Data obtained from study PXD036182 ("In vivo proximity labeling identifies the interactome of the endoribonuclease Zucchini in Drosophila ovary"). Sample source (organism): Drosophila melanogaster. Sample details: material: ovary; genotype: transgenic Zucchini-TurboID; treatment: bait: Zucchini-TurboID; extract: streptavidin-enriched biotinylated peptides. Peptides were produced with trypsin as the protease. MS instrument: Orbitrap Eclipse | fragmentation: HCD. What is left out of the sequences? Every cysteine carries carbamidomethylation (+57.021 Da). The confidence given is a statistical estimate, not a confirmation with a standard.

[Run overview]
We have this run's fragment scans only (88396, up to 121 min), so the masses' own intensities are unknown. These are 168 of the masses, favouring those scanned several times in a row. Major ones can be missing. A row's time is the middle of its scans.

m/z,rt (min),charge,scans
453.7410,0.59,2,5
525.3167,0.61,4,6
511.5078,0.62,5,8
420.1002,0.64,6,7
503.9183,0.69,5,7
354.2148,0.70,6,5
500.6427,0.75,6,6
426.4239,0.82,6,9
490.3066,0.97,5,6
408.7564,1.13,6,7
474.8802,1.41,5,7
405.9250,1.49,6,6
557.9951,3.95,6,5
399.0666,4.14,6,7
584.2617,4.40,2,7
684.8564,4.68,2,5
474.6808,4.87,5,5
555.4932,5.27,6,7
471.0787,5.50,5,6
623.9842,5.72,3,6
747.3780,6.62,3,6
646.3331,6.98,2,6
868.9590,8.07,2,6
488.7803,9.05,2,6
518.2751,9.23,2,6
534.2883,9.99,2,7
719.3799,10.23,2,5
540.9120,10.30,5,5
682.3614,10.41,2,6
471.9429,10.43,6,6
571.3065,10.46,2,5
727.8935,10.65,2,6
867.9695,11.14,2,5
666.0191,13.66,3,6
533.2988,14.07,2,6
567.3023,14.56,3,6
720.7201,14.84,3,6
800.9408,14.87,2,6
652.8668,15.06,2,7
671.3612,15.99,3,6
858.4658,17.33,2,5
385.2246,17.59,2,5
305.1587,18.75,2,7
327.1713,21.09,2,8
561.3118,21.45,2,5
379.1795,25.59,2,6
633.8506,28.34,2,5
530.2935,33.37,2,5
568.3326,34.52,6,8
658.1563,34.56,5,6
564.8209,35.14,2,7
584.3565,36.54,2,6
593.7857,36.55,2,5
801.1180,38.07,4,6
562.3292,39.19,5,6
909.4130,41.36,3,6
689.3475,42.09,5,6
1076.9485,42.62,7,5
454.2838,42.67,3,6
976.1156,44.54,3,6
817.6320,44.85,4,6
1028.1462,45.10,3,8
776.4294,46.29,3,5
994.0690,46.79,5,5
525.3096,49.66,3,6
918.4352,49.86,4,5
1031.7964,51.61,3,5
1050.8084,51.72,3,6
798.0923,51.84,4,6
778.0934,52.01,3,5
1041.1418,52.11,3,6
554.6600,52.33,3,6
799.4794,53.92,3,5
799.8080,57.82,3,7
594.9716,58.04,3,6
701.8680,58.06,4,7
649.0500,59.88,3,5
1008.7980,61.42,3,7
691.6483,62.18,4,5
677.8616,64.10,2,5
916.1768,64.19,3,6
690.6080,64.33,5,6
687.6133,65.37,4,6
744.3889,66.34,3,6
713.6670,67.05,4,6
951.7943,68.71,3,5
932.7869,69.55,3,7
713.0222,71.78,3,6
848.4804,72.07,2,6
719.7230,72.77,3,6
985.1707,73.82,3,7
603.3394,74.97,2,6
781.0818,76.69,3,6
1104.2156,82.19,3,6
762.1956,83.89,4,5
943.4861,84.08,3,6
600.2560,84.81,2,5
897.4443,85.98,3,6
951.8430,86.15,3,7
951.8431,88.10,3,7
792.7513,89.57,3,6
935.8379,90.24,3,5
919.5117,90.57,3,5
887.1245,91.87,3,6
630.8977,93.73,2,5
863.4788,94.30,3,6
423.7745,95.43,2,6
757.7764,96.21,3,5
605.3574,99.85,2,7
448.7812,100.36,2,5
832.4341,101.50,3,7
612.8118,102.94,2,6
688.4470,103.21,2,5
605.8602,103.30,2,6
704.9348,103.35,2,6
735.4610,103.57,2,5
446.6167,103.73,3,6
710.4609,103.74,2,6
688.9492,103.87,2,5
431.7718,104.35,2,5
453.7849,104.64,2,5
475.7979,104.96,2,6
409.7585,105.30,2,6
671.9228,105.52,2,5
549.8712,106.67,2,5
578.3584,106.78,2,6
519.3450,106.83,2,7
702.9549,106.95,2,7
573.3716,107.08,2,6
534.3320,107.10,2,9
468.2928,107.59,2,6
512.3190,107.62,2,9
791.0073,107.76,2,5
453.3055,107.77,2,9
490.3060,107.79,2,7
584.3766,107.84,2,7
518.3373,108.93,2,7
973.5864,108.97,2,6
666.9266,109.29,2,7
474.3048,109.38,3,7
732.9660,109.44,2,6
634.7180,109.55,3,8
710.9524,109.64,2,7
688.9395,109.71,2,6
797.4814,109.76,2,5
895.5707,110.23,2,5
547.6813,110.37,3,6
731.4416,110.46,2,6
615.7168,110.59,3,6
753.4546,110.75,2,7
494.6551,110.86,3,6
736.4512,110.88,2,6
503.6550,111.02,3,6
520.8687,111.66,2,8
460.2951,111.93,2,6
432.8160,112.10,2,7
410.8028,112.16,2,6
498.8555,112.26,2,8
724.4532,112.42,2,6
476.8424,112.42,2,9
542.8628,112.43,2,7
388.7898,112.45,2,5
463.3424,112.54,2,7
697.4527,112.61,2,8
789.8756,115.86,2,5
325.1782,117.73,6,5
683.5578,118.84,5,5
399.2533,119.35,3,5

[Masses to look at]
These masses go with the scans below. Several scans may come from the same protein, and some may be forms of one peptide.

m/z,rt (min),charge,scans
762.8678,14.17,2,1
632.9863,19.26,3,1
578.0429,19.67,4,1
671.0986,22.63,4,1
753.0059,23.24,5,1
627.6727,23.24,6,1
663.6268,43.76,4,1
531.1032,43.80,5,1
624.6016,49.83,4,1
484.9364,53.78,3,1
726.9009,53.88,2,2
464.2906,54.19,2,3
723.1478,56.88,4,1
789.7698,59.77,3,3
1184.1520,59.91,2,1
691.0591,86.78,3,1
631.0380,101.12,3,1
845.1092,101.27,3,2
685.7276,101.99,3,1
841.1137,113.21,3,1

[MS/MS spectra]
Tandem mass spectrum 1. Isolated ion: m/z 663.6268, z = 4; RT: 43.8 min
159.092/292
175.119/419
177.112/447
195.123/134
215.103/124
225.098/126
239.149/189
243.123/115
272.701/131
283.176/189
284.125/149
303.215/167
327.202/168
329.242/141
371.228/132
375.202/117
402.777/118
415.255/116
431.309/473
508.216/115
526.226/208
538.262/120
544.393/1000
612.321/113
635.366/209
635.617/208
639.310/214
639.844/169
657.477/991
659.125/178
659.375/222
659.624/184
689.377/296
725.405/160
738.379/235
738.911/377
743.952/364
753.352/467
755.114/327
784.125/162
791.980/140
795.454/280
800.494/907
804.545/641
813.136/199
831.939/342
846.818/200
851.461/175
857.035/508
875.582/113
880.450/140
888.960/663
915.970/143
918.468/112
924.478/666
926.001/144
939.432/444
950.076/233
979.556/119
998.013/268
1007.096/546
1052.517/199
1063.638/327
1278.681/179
Peak assignments: immonium W = 159.09, y1 = 175.12, b2 = 215.10, int SH = 225.10, y4++ = 272.70, b3-H2O = 284.13, y2 = 303.22, y5++ = 329.24, y6++ = 402.78, y3 = 431.31, b5-H2O = 508.22, b5 = 526.23, y4 = 544.39, y21++++ = 635.37, y21++++ isotope = 635.62, b6 = 639.31, b11++ = 639.84, y5 = 657.48, precursor-H2O++++ = 659.13, precursor-NH3++++ = 659.38, precursor-NH3++++ isotope = 659.62, y12++ = 743.95, b7 = 753.35, y18+++ = 755.11, y19+++ = 784.13, y13-NH3++ = 791.98, y13++ = 800.49, y6 = 804.55, y20+++ = 813.14, b14++ = 831.94, y21+++ = 846.82, y14++ = 857.04, y7 = 875.58, b15-NH3++ = 880.45, b15++ = 888.96, b16-NH3++ = 915.97, b16++ = 924.48, b8 = 939.43, y15++ = 950.08, b17++ = 998.01, y16++ = 1007.10, b9 = 1052.52, y17++ = 1063.64, b11 = 1278.68
Candidate: (+42.01)-ATSSHLNWLIIRNNNAFLLKKR, 99%

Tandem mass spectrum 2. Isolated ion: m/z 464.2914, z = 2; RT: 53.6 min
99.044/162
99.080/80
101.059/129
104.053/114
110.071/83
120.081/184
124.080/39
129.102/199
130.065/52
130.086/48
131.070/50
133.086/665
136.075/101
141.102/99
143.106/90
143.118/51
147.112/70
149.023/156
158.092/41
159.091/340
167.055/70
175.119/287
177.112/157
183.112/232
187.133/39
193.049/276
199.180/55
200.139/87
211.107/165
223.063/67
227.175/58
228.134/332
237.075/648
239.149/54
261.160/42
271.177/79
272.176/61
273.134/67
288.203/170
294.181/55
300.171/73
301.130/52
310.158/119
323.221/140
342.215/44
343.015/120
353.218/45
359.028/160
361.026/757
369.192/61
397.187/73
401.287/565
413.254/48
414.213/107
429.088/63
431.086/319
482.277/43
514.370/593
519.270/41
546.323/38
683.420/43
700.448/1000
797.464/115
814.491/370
Peak assignments: y1-NH3 = 158.09, immonium W = 159.09, y1 = 175.12, int LI-CO = 199.18, a2 = 200.14, b2-NH3 = 211.11, int LI = 227.18, b2 = 228.13, y2-NH3 = 271.18, int WL-CO = 272.18, int NW-CO = 273.13, y2 = 288.20, int WL = 300.17, int NW = 301.13, y5-NH3++ = 342.22, b3-NH3 = 397.19, y3 = 401.29, int WLI = 413.25, b3 = 414.21, y4 = 514.37, y5-NH3 = 683.42, y5 = 700.45, y6-NH3 = 797.46, y6 = 814.49
Candidate: LNWLIIR, 99%

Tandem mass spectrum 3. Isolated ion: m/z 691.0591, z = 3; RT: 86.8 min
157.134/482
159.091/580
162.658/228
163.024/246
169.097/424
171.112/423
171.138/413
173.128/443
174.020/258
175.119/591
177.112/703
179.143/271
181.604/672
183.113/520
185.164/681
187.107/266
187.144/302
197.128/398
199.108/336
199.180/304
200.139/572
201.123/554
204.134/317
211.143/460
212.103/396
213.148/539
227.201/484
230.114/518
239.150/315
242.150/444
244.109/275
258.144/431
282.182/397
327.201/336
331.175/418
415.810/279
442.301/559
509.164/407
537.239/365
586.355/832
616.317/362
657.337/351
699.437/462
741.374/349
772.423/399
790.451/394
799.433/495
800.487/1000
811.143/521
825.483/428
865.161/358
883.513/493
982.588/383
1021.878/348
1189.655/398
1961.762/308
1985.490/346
Peak assignments: immonium W = 159.09, y3++ = 173.13, b2-H2O = 212.10, b2 = 230.11, int IGA = 242.15, int LGS = 258.14, y4 = 442.30, y6 = 586.36, b6 = 657.34, y7 = 699.44, y8 = 800.49, b8 = 883.51
Candidate: TQAGWLLIGAIM(+15.99)TLGSPVVK, 90%

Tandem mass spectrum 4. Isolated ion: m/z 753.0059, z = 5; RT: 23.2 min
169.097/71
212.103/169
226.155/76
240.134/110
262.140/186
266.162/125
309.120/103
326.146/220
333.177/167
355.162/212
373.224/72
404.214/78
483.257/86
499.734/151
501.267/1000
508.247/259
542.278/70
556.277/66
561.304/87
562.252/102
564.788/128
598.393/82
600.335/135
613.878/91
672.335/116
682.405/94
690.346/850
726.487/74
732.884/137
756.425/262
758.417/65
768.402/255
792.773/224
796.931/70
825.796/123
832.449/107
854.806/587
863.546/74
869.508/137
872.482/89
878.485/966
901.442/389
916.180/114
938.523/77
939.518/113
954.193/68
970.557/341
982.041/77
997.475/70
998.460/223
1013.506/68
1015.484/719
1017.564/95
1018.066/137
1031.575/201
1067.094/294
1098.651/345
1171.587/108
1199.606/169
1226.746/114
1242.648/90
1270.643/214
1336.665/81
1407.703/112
Peak assignments: int PA = 169.10, int PN = 212.10, b2 = 226.16, int PAA = 240.13, y2 = 262.14, int HK = 266.16, int PNN = 326.15, y3 = 333.18, int PAAD = 355.16, b3 = 373.22, y4 = 404.21, y5-H2O = 483.26, b9-NH3++ = 499.73, y5 = 501.27, b9++ = 508.25, b10-NH3++ = 556.28, b5 = 561.30, int PFSTE = 562.25, b10++ = 564.79, y6 = 600.34, y12++ = 613.88, b6-H2O = 672.34, y13++ = 682.41, b6 = 690.35, y8 = 756.43, y22+++ = 792.77, y23+++ = 825.80, y24+++ = 854.81, y9 = 869.51, y25+++ = 878.49, b8 = 901.44, y26+++ = 916.18, y27+++ = 954.19, y10 = 970.56, b9-H2O = 997.48, b9-NH3 = 998.46, b9 = 1015.48, y11 = 1098.65, b11 = 1199.61, y12 = 1226.75
Candidate: KPFSTEPNNLASVSSYRYSGIVHKKTLGVVPAADK, 99%

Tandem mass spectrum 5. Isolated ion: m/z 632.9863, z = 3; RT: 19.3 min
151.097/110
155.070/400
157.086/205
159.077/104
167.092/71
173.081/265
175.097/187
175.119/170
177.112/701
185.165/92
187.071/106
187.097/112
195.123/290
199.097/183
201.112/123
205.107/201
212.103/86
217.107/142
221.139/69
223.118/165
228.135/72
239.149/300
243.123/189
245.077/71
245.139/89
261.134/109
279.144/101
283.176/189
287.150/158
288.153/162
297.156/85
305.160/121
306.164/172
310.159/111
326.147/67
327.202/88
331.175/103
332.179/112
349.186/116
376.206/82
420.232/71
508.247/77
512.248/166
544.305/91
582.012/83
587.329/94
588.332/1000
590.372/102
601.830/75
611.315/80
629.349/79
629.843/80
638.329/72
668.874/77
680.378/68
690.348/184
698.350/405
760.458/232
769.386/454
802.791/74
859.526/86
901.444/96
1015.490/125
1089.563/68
Compared with scan 4, the neutral mass is about 1864.06 Da lighter. The peaks in common include that scan's b6, b8, b9 and b9++.
Peak assignments: y1 = 175.12, y5-H2O++ = 297.16, y5++ = 306.16, b9++ = 508.25, y4 = 512.25, y5 = 611.32, b6 = 690.35, y6 = 698.35, y7 = 769.39, b8 = 901.44, b9 = 1015.49
Candidate: KPFSTEPNNLASVSSYR, 99%

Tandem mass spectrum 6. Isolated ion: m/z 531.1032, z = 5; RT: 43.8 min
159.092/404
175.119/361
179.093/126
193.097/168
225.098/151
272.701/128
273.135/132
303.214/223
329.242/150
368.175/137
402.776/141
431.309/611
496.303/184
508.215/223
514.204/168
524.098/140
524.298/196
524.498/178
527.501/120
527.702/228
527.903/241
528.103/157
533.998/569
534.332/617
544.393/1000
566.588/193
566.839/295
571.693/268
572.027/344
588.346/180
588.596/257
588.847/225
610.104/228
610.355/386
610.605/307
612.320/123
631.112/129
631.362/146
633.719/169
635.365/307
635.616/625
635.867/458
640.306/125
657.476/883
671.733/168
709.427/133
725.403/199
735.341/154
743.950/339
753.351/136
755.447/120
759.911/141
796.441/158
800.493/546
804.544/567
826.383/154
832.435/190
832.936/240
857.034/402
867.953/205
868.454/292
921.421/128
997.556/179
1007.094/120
The same neutral mass as scan 1, at another charge and at about the same time. Shared peaks include that scan's y5, y5++, y6, y6++, y12++, y13++, y14++ and y16++.
Peak assignments: immonium W = 159.09, y1 = 175.12, int SH = 225.10, y4++ = 272.70, y2 = 303.21, y5++ = 329.24, b7-H2O++ = 368.18, y6++ = 402.78, y3 = 431.31, y12+++ = 496.30, b5-H2O = 508.22, precursor-H2O^5 = 527.50, precursor-NH3^5 = 527.70, precursor-NH3^5 isotope = 527.90, precursor-NH3^5 2nd isotope = 528.10, y13+++ = 534.00, y13+++ isotope = 534.33, y4 = 544.39, y14+++ = 571.69, y14+++ isotope = 572.03, y15+++ = 633.72, y5 = 657.48, y16+++ = 671.73, y17+++ = 709.43, b7-H2O = 735.34, y12++ = 743.95, b7 = 753.35, y13++ = 800.49, y6 = 804.54, y14++ = 857.03, b8-H2O = 921.42, y16++ = 1007.09
Candidate: (+42.01)-ATSSHLNWLIIRNNNAFLLKKR, 99%

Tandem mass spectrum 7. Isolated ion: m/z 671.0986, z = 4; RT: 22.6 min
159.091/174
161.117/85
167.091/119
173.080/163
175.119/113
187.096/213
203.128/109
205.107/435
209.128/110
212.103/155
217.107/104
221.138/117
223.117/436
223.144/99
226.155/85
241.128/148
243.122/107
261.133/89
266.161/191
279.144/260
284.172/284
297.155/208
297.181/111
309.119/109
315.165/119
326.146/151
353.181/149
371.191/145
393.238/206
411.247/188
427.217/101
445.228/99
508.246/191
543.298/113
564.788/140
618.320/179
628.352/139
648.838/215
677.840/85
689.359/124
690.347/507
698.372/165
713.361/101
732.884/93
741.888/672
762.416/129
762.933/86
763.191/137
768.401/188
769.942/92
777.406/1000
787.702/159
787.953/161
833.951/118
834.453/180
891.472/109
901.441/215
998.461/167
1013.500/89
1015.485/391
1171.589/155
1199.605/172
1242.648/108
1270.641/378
Compared with scan 5, this peptide measures about 784.43 Da heavier. The peaks in common include scan 5's b6, b8, b9 and b9++. Moved by the same mass, divided by the ion's charge: scan 5's y5++ to 698.37 (y12++ here).
Peak assignments: b2-NH3 = 209.13, int PN = 212.10, b2 = 226.16, y2-H2O = 266.16, y2 = 284.17, int PNN = 326.15, b9++ = 508.25, b5-H2O = 543.30, b10++ = 564.79, y11++ = 648.84, b6 = 690.35, y12++ = 698.37, y13-H2O++ = 732.88, y13++ = 741.89, y14-H2O++ = 768.40, y14++ = 777.41, y15++ = 833.95, y15++ isotope = 834.45, b8 = 901.44, b9-NH3 = 998.46, b9 = 1015.49, b11 = 1199.61
Candidate: KPFSTEPNNLASVSSYRYSGIVHK, 90%

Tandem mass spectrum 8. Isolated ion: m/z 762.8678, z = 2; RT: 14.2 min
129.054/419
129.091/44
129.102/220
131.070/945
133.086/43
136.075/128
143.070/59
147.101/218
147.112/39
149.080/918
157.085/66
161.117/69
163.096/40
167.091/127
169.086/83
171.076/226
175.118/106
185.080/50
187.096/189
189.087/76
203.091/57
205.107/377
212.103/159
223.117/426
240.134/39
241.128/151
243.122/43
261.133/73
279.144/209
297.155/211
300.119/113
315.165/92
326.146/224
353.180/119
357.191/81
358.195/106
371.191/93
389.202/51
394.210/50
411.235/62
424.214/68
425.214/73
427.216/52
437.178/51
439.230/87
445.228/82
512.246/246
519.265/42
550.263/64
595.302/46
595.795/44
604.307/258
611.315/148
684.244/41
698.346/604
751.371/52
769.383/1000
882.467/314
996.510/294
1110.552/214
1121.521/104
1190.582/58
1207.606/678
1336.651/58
Compared with scan 5, the neutral mass is about 372.22 Da lighter. The peaks in common include scan 5's y1, y4, y5, y6 and y7.
Peak assignments: immonium Y = 136.08, b2-H2O = 171.08, y1 = 175.12, b2 = 189.09, int PN = 212.10, b3-H2O = 300.12, int PNN = 326.15, y3 = 425.21, int PNNL = 439.23, y4 = 512.25, y11-H2O++ = 595.30, y11-NH3++ = 595.80, y11++ = 604.31, y5 = 611.32, y6 = 698.35, y7-H2O = 751.37, y7 = 769.38, y8 = 882.47, y9 = 996.51, y10 = 1110.55, y11-NH3 = 1190.58, y11 = 1207.61, y12 = 1336.65
Candidate: STEPNNLASVSSYR, 99%

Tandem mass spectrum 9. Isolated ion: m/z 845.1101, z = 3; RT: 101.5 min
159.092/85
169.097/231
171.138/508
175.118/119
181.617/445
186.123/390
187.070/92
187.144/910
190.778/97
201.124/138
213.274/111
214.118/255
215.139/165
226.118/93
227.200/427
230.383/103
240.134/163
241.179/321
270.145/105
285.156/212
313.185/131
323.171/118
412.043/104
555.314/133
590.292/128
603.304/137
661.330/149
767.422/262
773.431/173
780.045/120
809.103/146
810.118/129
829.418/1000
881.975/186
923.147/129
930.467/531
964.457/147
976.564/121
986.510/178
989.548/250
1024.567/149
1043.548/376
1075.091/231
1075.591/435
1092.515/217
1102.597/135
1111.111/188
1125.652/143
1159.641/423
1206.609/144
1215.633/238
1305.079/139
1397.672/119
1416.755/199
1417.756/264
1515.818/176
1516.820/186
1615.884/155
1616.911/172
Peak assignments: immonium W = 159.09, a2 = 186.12, b2 = 214.12, int PAA = 240.13, int TPA = 270.15, b3 = 285.16, y5 = 590.29, y6 = 661.33, y8 = 829.42, y9 = 930.47, b9 = 964.46, y10 = 1043.55, b11 = 1092.52, y12 = 1215.63
Candidate: NVAGYSCLVAGILTALTPAAAAWDK, 90%

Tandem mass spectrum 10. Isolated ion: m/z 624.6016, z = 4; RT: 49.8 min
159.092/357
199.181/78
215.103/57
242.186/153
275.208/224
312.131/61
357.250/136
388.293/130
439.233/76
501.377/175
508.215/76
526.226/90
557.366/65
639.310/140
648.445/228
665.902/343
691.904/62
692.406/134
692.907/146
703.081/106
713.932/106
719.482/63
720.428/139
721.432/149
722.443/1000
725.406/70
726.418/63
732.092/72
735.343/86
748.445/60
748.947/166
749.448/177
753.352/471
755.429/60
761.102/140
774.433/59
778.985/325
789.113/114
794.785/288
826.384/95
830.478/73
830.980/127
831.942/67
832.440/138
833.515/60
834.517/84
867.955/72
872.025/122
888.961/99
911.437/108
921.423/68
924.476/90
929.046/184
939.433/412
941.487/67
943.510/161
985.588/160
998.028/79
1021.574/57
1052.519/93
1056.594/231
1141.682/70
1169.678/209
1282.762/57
Against scan 1, this peptide measures about 156.10 Da lighter. The peaks in common include that scan's b5, b6, b7, b8, b9, b14++, b15++ and b16++. Moved by the same mass: that scan's y3 to 275.21 (y2 here), y4 to 388.29 (y3 here), y5 to 501.38 (y4 here), y6 to 648.45 (y5 here), y7 to 719.48 (y6 here).
Peak assignments: immonium W = 159.09, b2 = 215.10, int LK = 242.19, y2 = 275.21, int SSH = 312.13, y3 = 388.29, y4 = 501.38, b5-H2O = 508.22, b5 = 526.23, b6 = 639.31, y5 = 648.45, y11++ = 665.90, y17+++ = 703.08, y12-NH3++ = 713.93, y6 = 719.48, y12++ = 722.44, y18+++ = 732.09, b7-H2O = 735.34, b7 = 753.35, y19+++ = 761.10, y13++ = 778.99, y20+++ = 794.79, b14++ = 831.94, y14++ = 872.03, b15++ = 888.96, a8 = 911.44, b8-H2O = 921.42, b16++ = 924.48, y15++ = 929.05, b8 = 939.43, y16++ = 985.59, b9 = 1052.52
Candidate: (+42.01)-ATSSHLNWLIIRNNNAFLLKK, 99%

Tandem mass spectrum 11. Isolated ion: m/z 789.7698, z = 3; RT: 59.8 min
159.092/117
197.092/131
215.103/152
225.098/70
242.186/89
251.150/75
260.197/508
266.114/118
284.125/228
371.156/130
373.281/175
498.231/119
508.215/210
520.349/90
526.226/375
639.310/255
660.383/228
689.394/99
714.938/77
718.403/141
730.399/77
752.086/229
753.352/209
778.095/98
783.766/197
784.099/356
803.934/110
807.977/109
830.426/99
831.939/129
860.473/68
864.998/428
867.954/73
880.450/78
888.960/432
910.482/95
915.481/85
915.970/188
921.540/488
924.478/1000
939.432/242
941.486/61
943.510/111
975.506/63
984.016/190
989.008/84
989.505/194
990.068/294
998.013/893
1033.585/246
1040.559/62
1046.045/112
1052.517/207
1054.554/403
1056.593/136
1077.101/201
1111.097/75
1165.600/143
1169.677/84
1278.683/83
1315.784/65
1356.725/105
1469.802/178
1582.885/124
Against scan 10, the neutral mass is about 128.09 Da lighter. The peaks in common include that scan's b5, b6, b7, b8, b9, b14++, b15++ and b16++. Shifted by that mass, divided by the ion's charge: that scan's y3 to 260.20 (y2 here), y4 to 373.28 (y3 here), y5 to 520.35 (y4 here), y13++ to 714.94 (y12++ here), y14++ to 807.98 (y13++ here).
Peak assignments: immonium W = 159.09, b2-H2O = 197.09, b2 = 215.10, int SH = 225.10, y2-H2O = 242.19, int HL = 251.15, y2 = 260.20, b3-H2O = 284.13, b4-H2O = 371.16, y3 = 373.28, a5 = 498.23, b5-H2O = 508.22, y4 = 520.35, b5 = 526.23, b6 = 639.31, y17+++ = 689.39, y12++ = 714.94, y18+++ = 718.40, y19+++ = 752.09, b7 = 753.35, precursor-H2O+++ = 783.77, precursor-NH3+++ = 784.10, y13++ = 807.98, b14++ = 831.94, y14++ = 865.00, b15-NH3++ = 880.45, b15++ = 888.96, b16-H2O++ = 915.48, b16-NH3++ = 915.97, y15++ = 921.54, b16++ = 924.48, b8 = 939.43, b17-H2O++ = 989.01, b17-NH3++ = 989.51, y16++ = 990.07, b17++ = 998.01, y17++ = 1033.59, b18-NH3++ = 1046.05, b9 = 1052.52, b18++ = 1054.55, y18++ = 1077.10, b19++ = 1111.10, b10 = 1165.60, b11 = 1278.68, y11 = 1315.78
Candidate: (+42.01)-ATSSHLNWLIIRNNNAFLLK, 99%

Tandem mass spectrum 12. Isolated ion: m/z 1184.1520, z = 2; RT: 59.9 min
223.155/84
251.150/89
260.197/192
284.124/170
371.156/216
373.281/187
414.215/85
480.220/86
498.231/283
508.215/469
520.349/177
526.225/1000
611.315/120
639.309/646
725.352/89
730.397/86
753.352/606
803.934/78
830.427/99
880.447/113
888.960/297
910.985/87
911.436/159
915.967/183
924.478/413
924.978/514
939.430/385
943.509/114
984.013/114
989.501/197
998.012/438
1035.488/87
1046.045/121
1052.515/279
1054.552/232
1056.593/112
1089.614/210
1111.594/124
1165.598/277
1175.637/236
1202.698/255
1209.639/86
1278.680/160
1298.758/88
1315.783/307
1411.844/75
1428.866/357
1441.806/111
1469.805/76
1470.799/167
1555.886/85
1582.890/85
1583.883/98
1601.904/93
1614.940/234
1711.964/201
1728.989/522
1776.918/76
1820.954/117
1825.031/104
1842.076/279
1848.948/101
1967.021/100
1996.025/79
Same neutral mass as scan 11, in a different charge state and at about the same time. Recurring here: scan 11's b15++, b16++, b17++, b18++, y2, y3, y4 and y11.
Peak assignments: int HL-CO = 223.16, int HL = 251.15, y2 = 260.20, b3-H2O = 284.12, b4-H2O = 371.16, y3 = 373.28, int LNW = 414.22, a5 = 498.23, b5-H2O = 508.22, y4 = 520.35, b5 = 526.23, a6 = 611.32, b6 = 639.31, a7 = 725.35, b7 = 753.35, b15-NH3++ = 880.45, b15++ = 888.96, a8 = 911.44, b16-NH3++ = 915.97, b16++ = 924.48, b16++ isotope = 924.98, b8 = 939.43, b17-NH3++ = 989.50, b17++ = 998.01, b9-NH3 = 1035.49, b18-NH3++ = 1046.05, b9 = 1052.52, b18++ = 1054.55, y9 = 1089.61, b10 = 1165.60, precursor-NH3++ = 1175.64, y10 = 1202.70, b11 = 1278.68, y11-NH3 = 1298.76, y11 = 1315.78, y12-NH3 = 1411.84, y12 = 1428.87, y13 = 1614.94, y14-NH3 = 1711.96, y14 = 1728.99, b15 = 1776.92, y15-NH3 = 1825.03, y15 = 1842.08
Candidate: (+42.01)-ATSSHLNWLIIRNNNAFLLK, 99%

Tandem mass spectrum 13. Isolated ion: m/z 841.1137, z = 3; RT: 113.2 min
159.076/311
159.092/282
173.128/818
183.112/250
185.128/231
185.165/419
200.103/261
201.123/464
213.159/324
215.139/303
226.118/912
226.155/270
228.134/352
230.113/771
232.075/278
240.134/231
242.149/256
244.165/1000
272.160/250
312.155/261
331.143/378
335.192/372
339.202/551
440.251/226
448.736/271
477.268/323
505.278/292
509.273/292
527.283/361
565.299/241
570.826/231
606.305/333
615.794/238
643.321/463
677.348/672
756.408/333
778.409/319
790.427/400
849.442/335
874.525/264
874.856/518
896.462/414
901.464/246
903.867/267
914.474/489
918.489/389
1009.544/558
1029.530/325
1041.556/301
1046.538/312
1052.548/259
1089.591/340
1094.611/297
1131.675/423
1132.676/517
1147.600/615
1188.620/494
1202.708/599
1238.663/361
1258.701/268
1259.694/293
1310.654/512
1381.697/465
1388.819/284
Peak assignments: y3-H2O++ = 159.09, b2 = 232.08, int AVA = 242.15, int LGT = 272.16, b3 = 331.14, y3 = 335.19, y5 = 477.27, y11-H2O++ = 565.30, y6 = 606.31, b6 = 643.32, y7 = 677.35, b7 = 756.41, y8 = 790.43, b9-H2O = 896.46, y9-NH3 = 901.46, b9 = 914.47, y9 = 918.49, b10-H2O = 1009.54, y10-NH3 = 1029.53, y10 = 1046.54, y11 = 1147.60, y12 = 1310.65, y13 = 1381.70
Candidate: CAVAQLLGTLLAYTQQLAEAATSK, 99%

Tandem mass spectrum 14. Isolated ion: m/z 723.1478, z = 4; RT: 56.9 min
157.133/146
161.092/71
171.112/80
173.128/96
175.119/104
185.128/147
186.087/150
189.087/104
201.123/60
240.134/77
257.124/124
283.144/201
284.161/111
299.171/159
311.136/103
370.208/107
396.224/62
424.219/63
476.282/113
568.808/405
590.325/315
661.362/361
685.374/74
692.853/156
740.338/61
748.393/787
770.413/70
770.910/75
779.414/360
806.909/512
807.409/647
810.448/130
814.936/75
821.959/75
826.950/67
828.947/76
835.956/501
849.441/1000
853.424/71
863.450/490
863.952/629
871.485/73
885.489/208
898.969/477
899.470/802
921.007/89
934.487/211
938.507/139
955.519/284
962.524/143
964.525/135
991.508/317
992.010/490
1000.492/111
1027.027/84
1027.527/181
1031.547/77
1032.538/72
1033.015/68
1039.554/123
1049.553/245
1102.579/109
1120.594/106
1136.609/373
Peak assignments: a2 = 161.09, y1 = 175.12, b2 = 189.09, b3-H2O = 284.16, int LGQ = 299.17, y4 = 476.28, y5 = 590.33, y6 = 661.36, y7 = 748.39, b15-H2O++ = 770.41, b15-H2O++ isotope = 770.91, b15++ = 779.41, b16-H2O++ = 826.95, b16++ = 835.96, y8 = 849.44, b17++ = 885.49, b18++ = 921.01, b19-H2O++ = 955.52, y9 = 962.52, b19++ = 964.53, y10-H2O = 1031.55, y10-NH3 = 1032.54, y10 = 1049.55, y11-H2O = 1102.58, y11 = 1120.59
Candidate: TSLGQEDVRKSATALIVASLTSANSTIR, 90%

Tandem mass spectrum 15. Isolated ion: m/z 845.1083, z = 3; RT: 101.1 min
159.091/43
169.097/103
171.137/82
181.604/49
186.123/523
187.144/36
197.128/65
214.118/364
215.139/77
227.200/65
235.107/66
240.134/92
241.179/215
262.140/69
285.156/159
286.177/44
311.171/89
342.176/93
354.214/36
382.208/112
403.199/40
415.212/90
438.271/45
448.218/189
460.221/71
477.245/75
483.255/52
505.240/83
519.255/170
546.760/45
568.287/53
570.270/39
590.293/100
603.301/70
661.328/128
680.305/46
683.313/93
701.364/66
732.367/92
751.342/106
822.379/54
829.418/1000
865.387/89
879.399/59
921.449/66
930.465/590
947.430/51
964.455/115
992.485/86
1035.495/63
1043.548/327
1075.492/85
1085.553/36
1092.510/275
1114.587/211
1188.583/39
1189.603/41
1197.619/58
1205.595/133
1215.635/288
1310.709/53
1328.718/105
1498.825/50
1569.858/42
The same precursor as scan 9 and at about the same time. The peaks in common include that scan's b9, b11, y5, y6, y8, y9, y10 and y12.
Peak assignments: immonium W = 159.09, int PA = 169.10, a2 = 186.12, int LT-CO = 187.14, int LT-H2O = 197.13, b2 = 214.12, int LT = 215.14, int PAA = 240.13, y2 = 262.14, b3 = 285.16, int LTA = 286.18, int PAAA = 311.17, b4 = 342.18, int PAAAA = 382.21, y8++ = 415.21, y3 = 448.22, int SCLV = 460.22, a5 = 477.25, b5 = 505.24, y4 = 519.26, int PAAAAW = 568.29, y5 = 590.29, y6 = 661.33, y7 = 732.37, y8 = 829.42, b8 = 865.39, y9 = 930.47, b9-NH3 = 947.43, b9 = 964.46, b10 = 1035.50, y10 = 1043.55, b11-NH3 = 1075.49, b11 = 1092.51, y11 = 1114.59, y12-H2O = 1197.62, b12 = 1205.60, y12 = 1215.64, y13-H2O = 1310.71, y13 = 1328.72, y15 = 1498.83, y16 = 1569.86
Candidate: NVAGYSCLVAGILTALTPAAAAWDK, 99%

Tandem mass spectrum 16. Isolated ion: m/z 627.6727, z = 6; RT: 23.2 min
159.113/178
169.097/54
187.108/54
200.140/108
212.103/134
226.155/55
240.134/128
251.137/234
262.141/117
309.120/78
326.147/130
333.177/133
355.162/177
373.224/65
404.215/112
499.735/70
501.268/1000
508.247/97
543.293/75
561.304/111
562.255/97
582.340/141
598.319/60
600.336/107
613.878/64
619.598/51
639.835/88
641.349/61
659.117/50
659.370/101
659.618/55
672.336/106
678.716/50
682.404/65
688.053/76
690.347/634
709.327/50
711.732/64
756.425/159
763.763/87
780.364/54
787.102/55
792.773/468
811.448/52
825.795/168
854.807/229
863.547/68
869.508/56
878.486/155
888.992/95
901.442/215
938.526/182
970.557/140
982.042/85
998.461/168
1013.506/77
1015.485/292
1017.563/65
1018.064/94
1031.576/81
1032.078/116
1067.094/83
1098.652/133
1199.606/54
Same neutral mass as scan 4, in a different charge state and at about the same time. Recurring here: that scan's y10, y11, y12++, y13++, y22+++, y23+++, y24+++ and y25+++.
Peak assignments: int SV-CO = 159.11, int PA = 169.10, int SV = 187.11, int PN = 212.10, b2 = 226.16, int PAA = 240.13, y5++ = 251.14, y2 = 262.14, int PNN = 326.15, y3 = 333.18, int PAAD = 355.16, b3 = 373.22, y4 = 404.22, b9-NH3++ = 499.74, y5 = 501.27, b9++ = 508.25, b5-H2O = 543.29, b5 = 561.30, int PFSTE = 562.26, y6 = 600.34, y12++ = 613.88, b6-H2O = 672.34, y13++ = 682.40, b6 = 690.35, y8 = 756.43, y21+++ = 763.76, y22+++ = 792.77, y23+++ = 825.80, y24+++ = 854.81, y9 = 869.51, y25+++ = 878.49, b8 = 901.44, y10 = 970.56, b9-NH3 = 998.46, b9 = 1015.49, y11 = 1098.65, b11 = 1199.61
Candidate: KPFSTEPNNLASVSSYRYSGIVHKKTLGVVPAADK, 99%

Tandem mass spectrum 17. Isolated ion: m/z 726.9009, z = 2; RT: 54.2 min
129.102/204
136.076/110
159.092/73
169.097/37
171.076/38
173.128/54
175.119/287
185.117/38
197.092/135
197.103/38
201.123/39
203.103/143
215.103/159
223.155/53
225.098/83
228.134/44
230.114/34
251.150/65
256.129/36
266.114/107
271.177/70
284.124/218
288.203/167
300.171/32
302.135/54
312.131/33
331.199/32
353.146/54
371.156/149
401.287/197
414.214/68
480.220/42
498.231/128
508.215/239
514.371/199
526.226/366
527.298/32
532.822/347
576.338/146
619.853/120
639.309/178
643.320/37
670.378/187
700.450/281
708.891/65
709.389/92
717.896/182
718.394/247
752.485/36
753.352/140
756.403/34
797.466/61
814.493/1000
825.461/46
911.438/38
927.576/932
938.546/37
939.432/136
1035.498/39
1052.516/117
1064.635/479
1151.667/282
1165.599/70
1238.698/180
Against scan 11, this peptide measures about 914.50 Da lighter. Recurring here: scan 11's b2, b5, b6, b7, b8, b9 and b10. Shifted by that mass, divided by the ion's charge: scan 11's y11 to 401.29 (y3 here), y16++ to 532.82 (y8++ here), y17++ to 576.34 (y9++ here), y18++ to 619.85 (y10++ here).
Peak assignments: immonium W = 159.09, y1 = 175.12, b2-H2O = 197.09, int SH-CO = 197.10, b2 = 215.10, int HL-CO = 223.16, int SH = 225.10, int LN = 228.13, int HL = 251.15, y2-NH3 = 271.18, b3-H2O = 284.12, y2 = 288.20, int WL = 300.17, b3 = 302.14, int SSH = 312.13, b4-H2O = 371.16, y3 = 401.29, int LNW = 414.21, a5 = 498.23, b5-H2O = 508.22, y4 = 514.37, b5 = 526.23, int LNWL = 527.30, y8++ = 532.82, y9++ = 576.34, y10++ = 619.85, b6 = 639.31, y11++ = 670.38, y5 = 700.45, precursor-H2O++ = 717.90, precursor-NH3++ = 718.39, b7 = 753.35, y6-NH3 = 797.47, y6 = 814.49, a8 = 911.44, y7 = 927.58, b8 = 939.43, b9-NH3 = 1035.50, b9 = 1052.52, y8 = 1064.64, y9 = 1151.67, b10 = 1165.60, y10 = 1238.70
Candidate: (+42.01)-ATSSHLNWLIIR, 99%

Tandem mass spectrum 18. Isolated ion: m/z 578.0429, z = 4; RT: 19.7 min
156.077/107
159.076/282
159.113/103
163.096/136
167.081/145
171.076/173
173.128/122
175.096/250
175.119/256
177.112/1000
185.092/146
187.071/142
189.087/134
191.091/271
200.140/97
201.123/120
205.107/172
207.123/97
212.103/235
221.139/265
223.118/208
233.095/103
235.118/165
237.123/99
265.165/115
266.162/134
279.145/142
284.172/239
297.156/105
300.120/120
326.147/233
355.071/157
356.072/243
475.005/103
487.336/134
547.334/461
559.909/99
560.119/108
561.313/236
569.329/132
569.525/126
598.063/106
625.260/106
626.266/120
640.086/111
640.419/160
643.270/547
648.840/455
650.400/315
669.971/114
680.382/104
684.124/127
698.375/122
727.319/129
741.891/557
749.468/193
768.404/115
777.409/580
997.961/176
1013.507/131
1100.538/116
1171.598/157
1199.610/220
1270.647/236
Against scan 7, the neutral mass is about 372.22 Da lighter. Shared peaks include scan 7's y2, y11++, y12++, y13++ and y14++. Moved by the same mass: scan 7's b9 to 643.27 (b6 here).
Peak assignments: b2-H2O = 171.08, b2 = 189.09, y2-H2O = 266.16, y2 = 284.17, b3-H2O = 300.12, int PNN = 326.15, b6-H2O = 625.26, b6 = 643.27, y11++ = 648.84, y12++ = 698.38, y13++ = 741.89, y14-H2O++ = 768.40, y14++ = 777.41
Candidate: STEPNNLASVSSYRYSGIVHK, 90%

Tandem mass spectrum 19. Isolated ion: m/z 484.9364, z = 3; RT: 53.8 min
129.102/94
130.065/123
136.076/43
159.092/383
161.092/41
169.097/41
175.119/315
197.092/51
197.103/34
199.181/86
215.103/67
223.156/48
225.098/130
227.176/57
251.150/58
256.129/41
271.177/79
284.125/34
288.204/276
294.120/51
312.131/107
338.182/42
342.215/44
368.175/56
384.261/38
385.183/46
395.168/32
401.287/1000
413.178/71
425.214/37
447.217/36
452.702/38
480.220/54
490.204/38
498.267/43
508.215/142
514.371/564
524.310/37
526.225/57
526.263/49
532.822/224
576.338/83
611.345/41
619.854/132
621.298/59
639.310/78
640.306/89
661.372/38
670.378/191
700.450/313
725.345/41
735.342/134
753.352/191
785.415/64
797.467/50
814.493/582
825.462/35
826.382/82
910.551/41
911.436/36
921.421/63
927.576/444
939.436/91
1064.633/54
The same neutral mass as scan 17, in a different charge state and at about the same time. Recurring here: scan 17's y5, y6, y7, y8, y8++, y9++, y10++ and y11++.
Peak assignments: immonium W = 159.09, y1 = 175.12, b2-H2O = 197.09, int SH-CO = 197.10, int LI-CO = 199.18, b2 = 215.10, int HL-CO = 223.16, int SH = 225.10, int LI = 227.18, int HL = 251.15, y2-NH3 = 271.18, b3-H2O = 284.13, y2 = 288.20, int SSH-H2O = 294.12, int SSH = 312.13, int SHL = 338.18, y5-NH3++ = 342.22, b7-H2O++ = 368.18, y3-NH3 = 384.26, y3 = 401.29, int TSSH = 413.18, int SSHL = 425.21, b5-H2O = 508.22, y4 = 514.37, y8-NH3++ = 524.31, b5 = 526.23, y8++ = 532.82, y9++ = 576.34, y10-NH3++ = 611.35, y10++ = 619.85, b6-H2O = 621.30, b6 = 639.31, y11-H2O++ = 661.37, y11++ = 670.38, y5 = 700.45, b7-H2O = 735.34, b7 = 753.35, y6-NH3 = 797.47, y6 = 814.49, y7-NH3 = 910.55, a8 = 911.44, b8-H2O = 921.42, y7 = 927.58, b8 = 939.44, y8 = 1064.63
Candidate: (+42.01)-ATSSHLNWLIIR, 99%

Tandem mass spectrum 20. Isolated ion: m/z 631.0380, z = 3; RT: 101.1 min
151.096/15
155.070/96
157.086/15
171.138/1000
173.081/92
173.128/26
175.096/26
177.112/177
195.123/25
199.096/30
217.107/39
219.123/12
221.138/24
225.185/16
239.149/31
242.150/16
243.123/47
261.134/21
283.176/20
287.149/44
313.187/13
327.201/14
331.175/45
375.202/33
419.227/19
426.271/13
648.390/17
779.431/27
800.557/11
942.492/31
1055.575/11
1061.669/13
Peak assignments: b3 = 242.15, b4 = 313.19, b5 = 426.27, y6 = 648.39, y7 = 779.43, y8 = 942.49, y9 = 1055.58
Candidate: GALAILPTVLYMTTSIVK, 90%

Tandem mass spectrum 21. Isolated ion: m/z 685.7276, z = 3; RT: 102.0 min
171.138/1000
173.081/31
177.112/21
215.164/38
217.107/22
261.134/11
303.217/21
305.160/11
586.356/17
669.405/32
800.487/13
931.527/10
Peak assignments: y6 = 586.36, y8 = 800.49, y9 = 931.53
Candidate: TQAGWLLIGAIMTLGSPVVK, 60%; anything else, 40%

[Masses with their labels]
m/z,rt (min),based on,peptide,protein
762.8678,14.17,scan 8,STEPNNLASVSSYR,RpL28
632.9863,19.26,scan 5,KPFSTEPNNLASVSSYR,RpL28
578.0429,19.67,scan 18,STEPNNLASVSSYRYSGIVHK,RpL28
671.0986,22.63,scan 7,KPFSTEPNNLASVSSYRYSGIVHK,RpL28
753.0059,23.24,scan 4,KPFSTEPNNLASVSSYRYSGIVHKKTLGVVPAADK,RpL28
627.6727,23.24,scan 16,KPFSTEPNNLASVSSYRYSGIVHKKTLGVVPAADK,RpL28
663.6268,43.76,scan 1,(+42.01)-ATSSHLNWLIIRNNNAFLLKKR,RpL28
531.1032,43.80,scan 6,(+42.01)-ATSSHLNWLIIRNNNAFLLKKR,RpL28
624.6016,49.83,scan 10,(+42.01)-ATSSHLNWLIIRNNNAFLLKK,RpL28
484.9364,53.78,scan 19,(+42.01)-ATSSHLNWLIIR,RpL28
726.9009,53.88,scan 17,(+42.01)-ATSSHLNWLIIR,RpL28
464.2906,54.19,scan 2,LNWLIIR,RpL28
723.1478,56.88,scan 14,TSLGQEDVRKSATALIVASLTSANSTIR,Heatr5
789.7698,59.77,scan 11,(+42.01)-ATSSHLNWLIIRNNNAFLLK,RpL28
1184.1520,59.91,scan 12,(+42.01)-ATSSHLNWLIIRNNNAFLLK,RpL28
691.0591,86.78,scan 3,TQAGWLLIGAIM(+15.99)TLGSPVVK,Heatr5
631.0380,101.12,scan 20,GALAILPTVLYMTTSIVK,Heatr5
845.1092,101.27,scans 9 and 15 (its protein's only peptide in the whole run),NVAGYSCLVAGILTALTPAAAAWDK,LP19554p (Q494G1) (rests on one peptide)
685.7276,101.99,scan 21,TQAGWLLIGAIMTLGSPVVK (uncertain),"Heatr5, if the peptide is right"
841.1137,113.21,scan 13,CAVAQLLGTLLAYTQQLAEAATSK,Heatr5

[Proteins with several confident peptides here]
- Scans 1, 2, 4, 5, 6, 7, 8, 10, 11, 12, 16, 17, 18 and 19: 10 peptides of Large ribosomal subunit protein eL28 (RpL28, Q9VZS5). These scans cover residues 2-23 and 27-61 of its 144 residues.
- Scans 3, 13, 14 and 20: 4 peptides of HEAT repeat-containing protein 5A (Heatr5, A0A0B4KGF6). These scans cover residues 284-307, 610-629, 942-969 and 1855-1872 of its 2172 residues. Scan 21 may belong here too.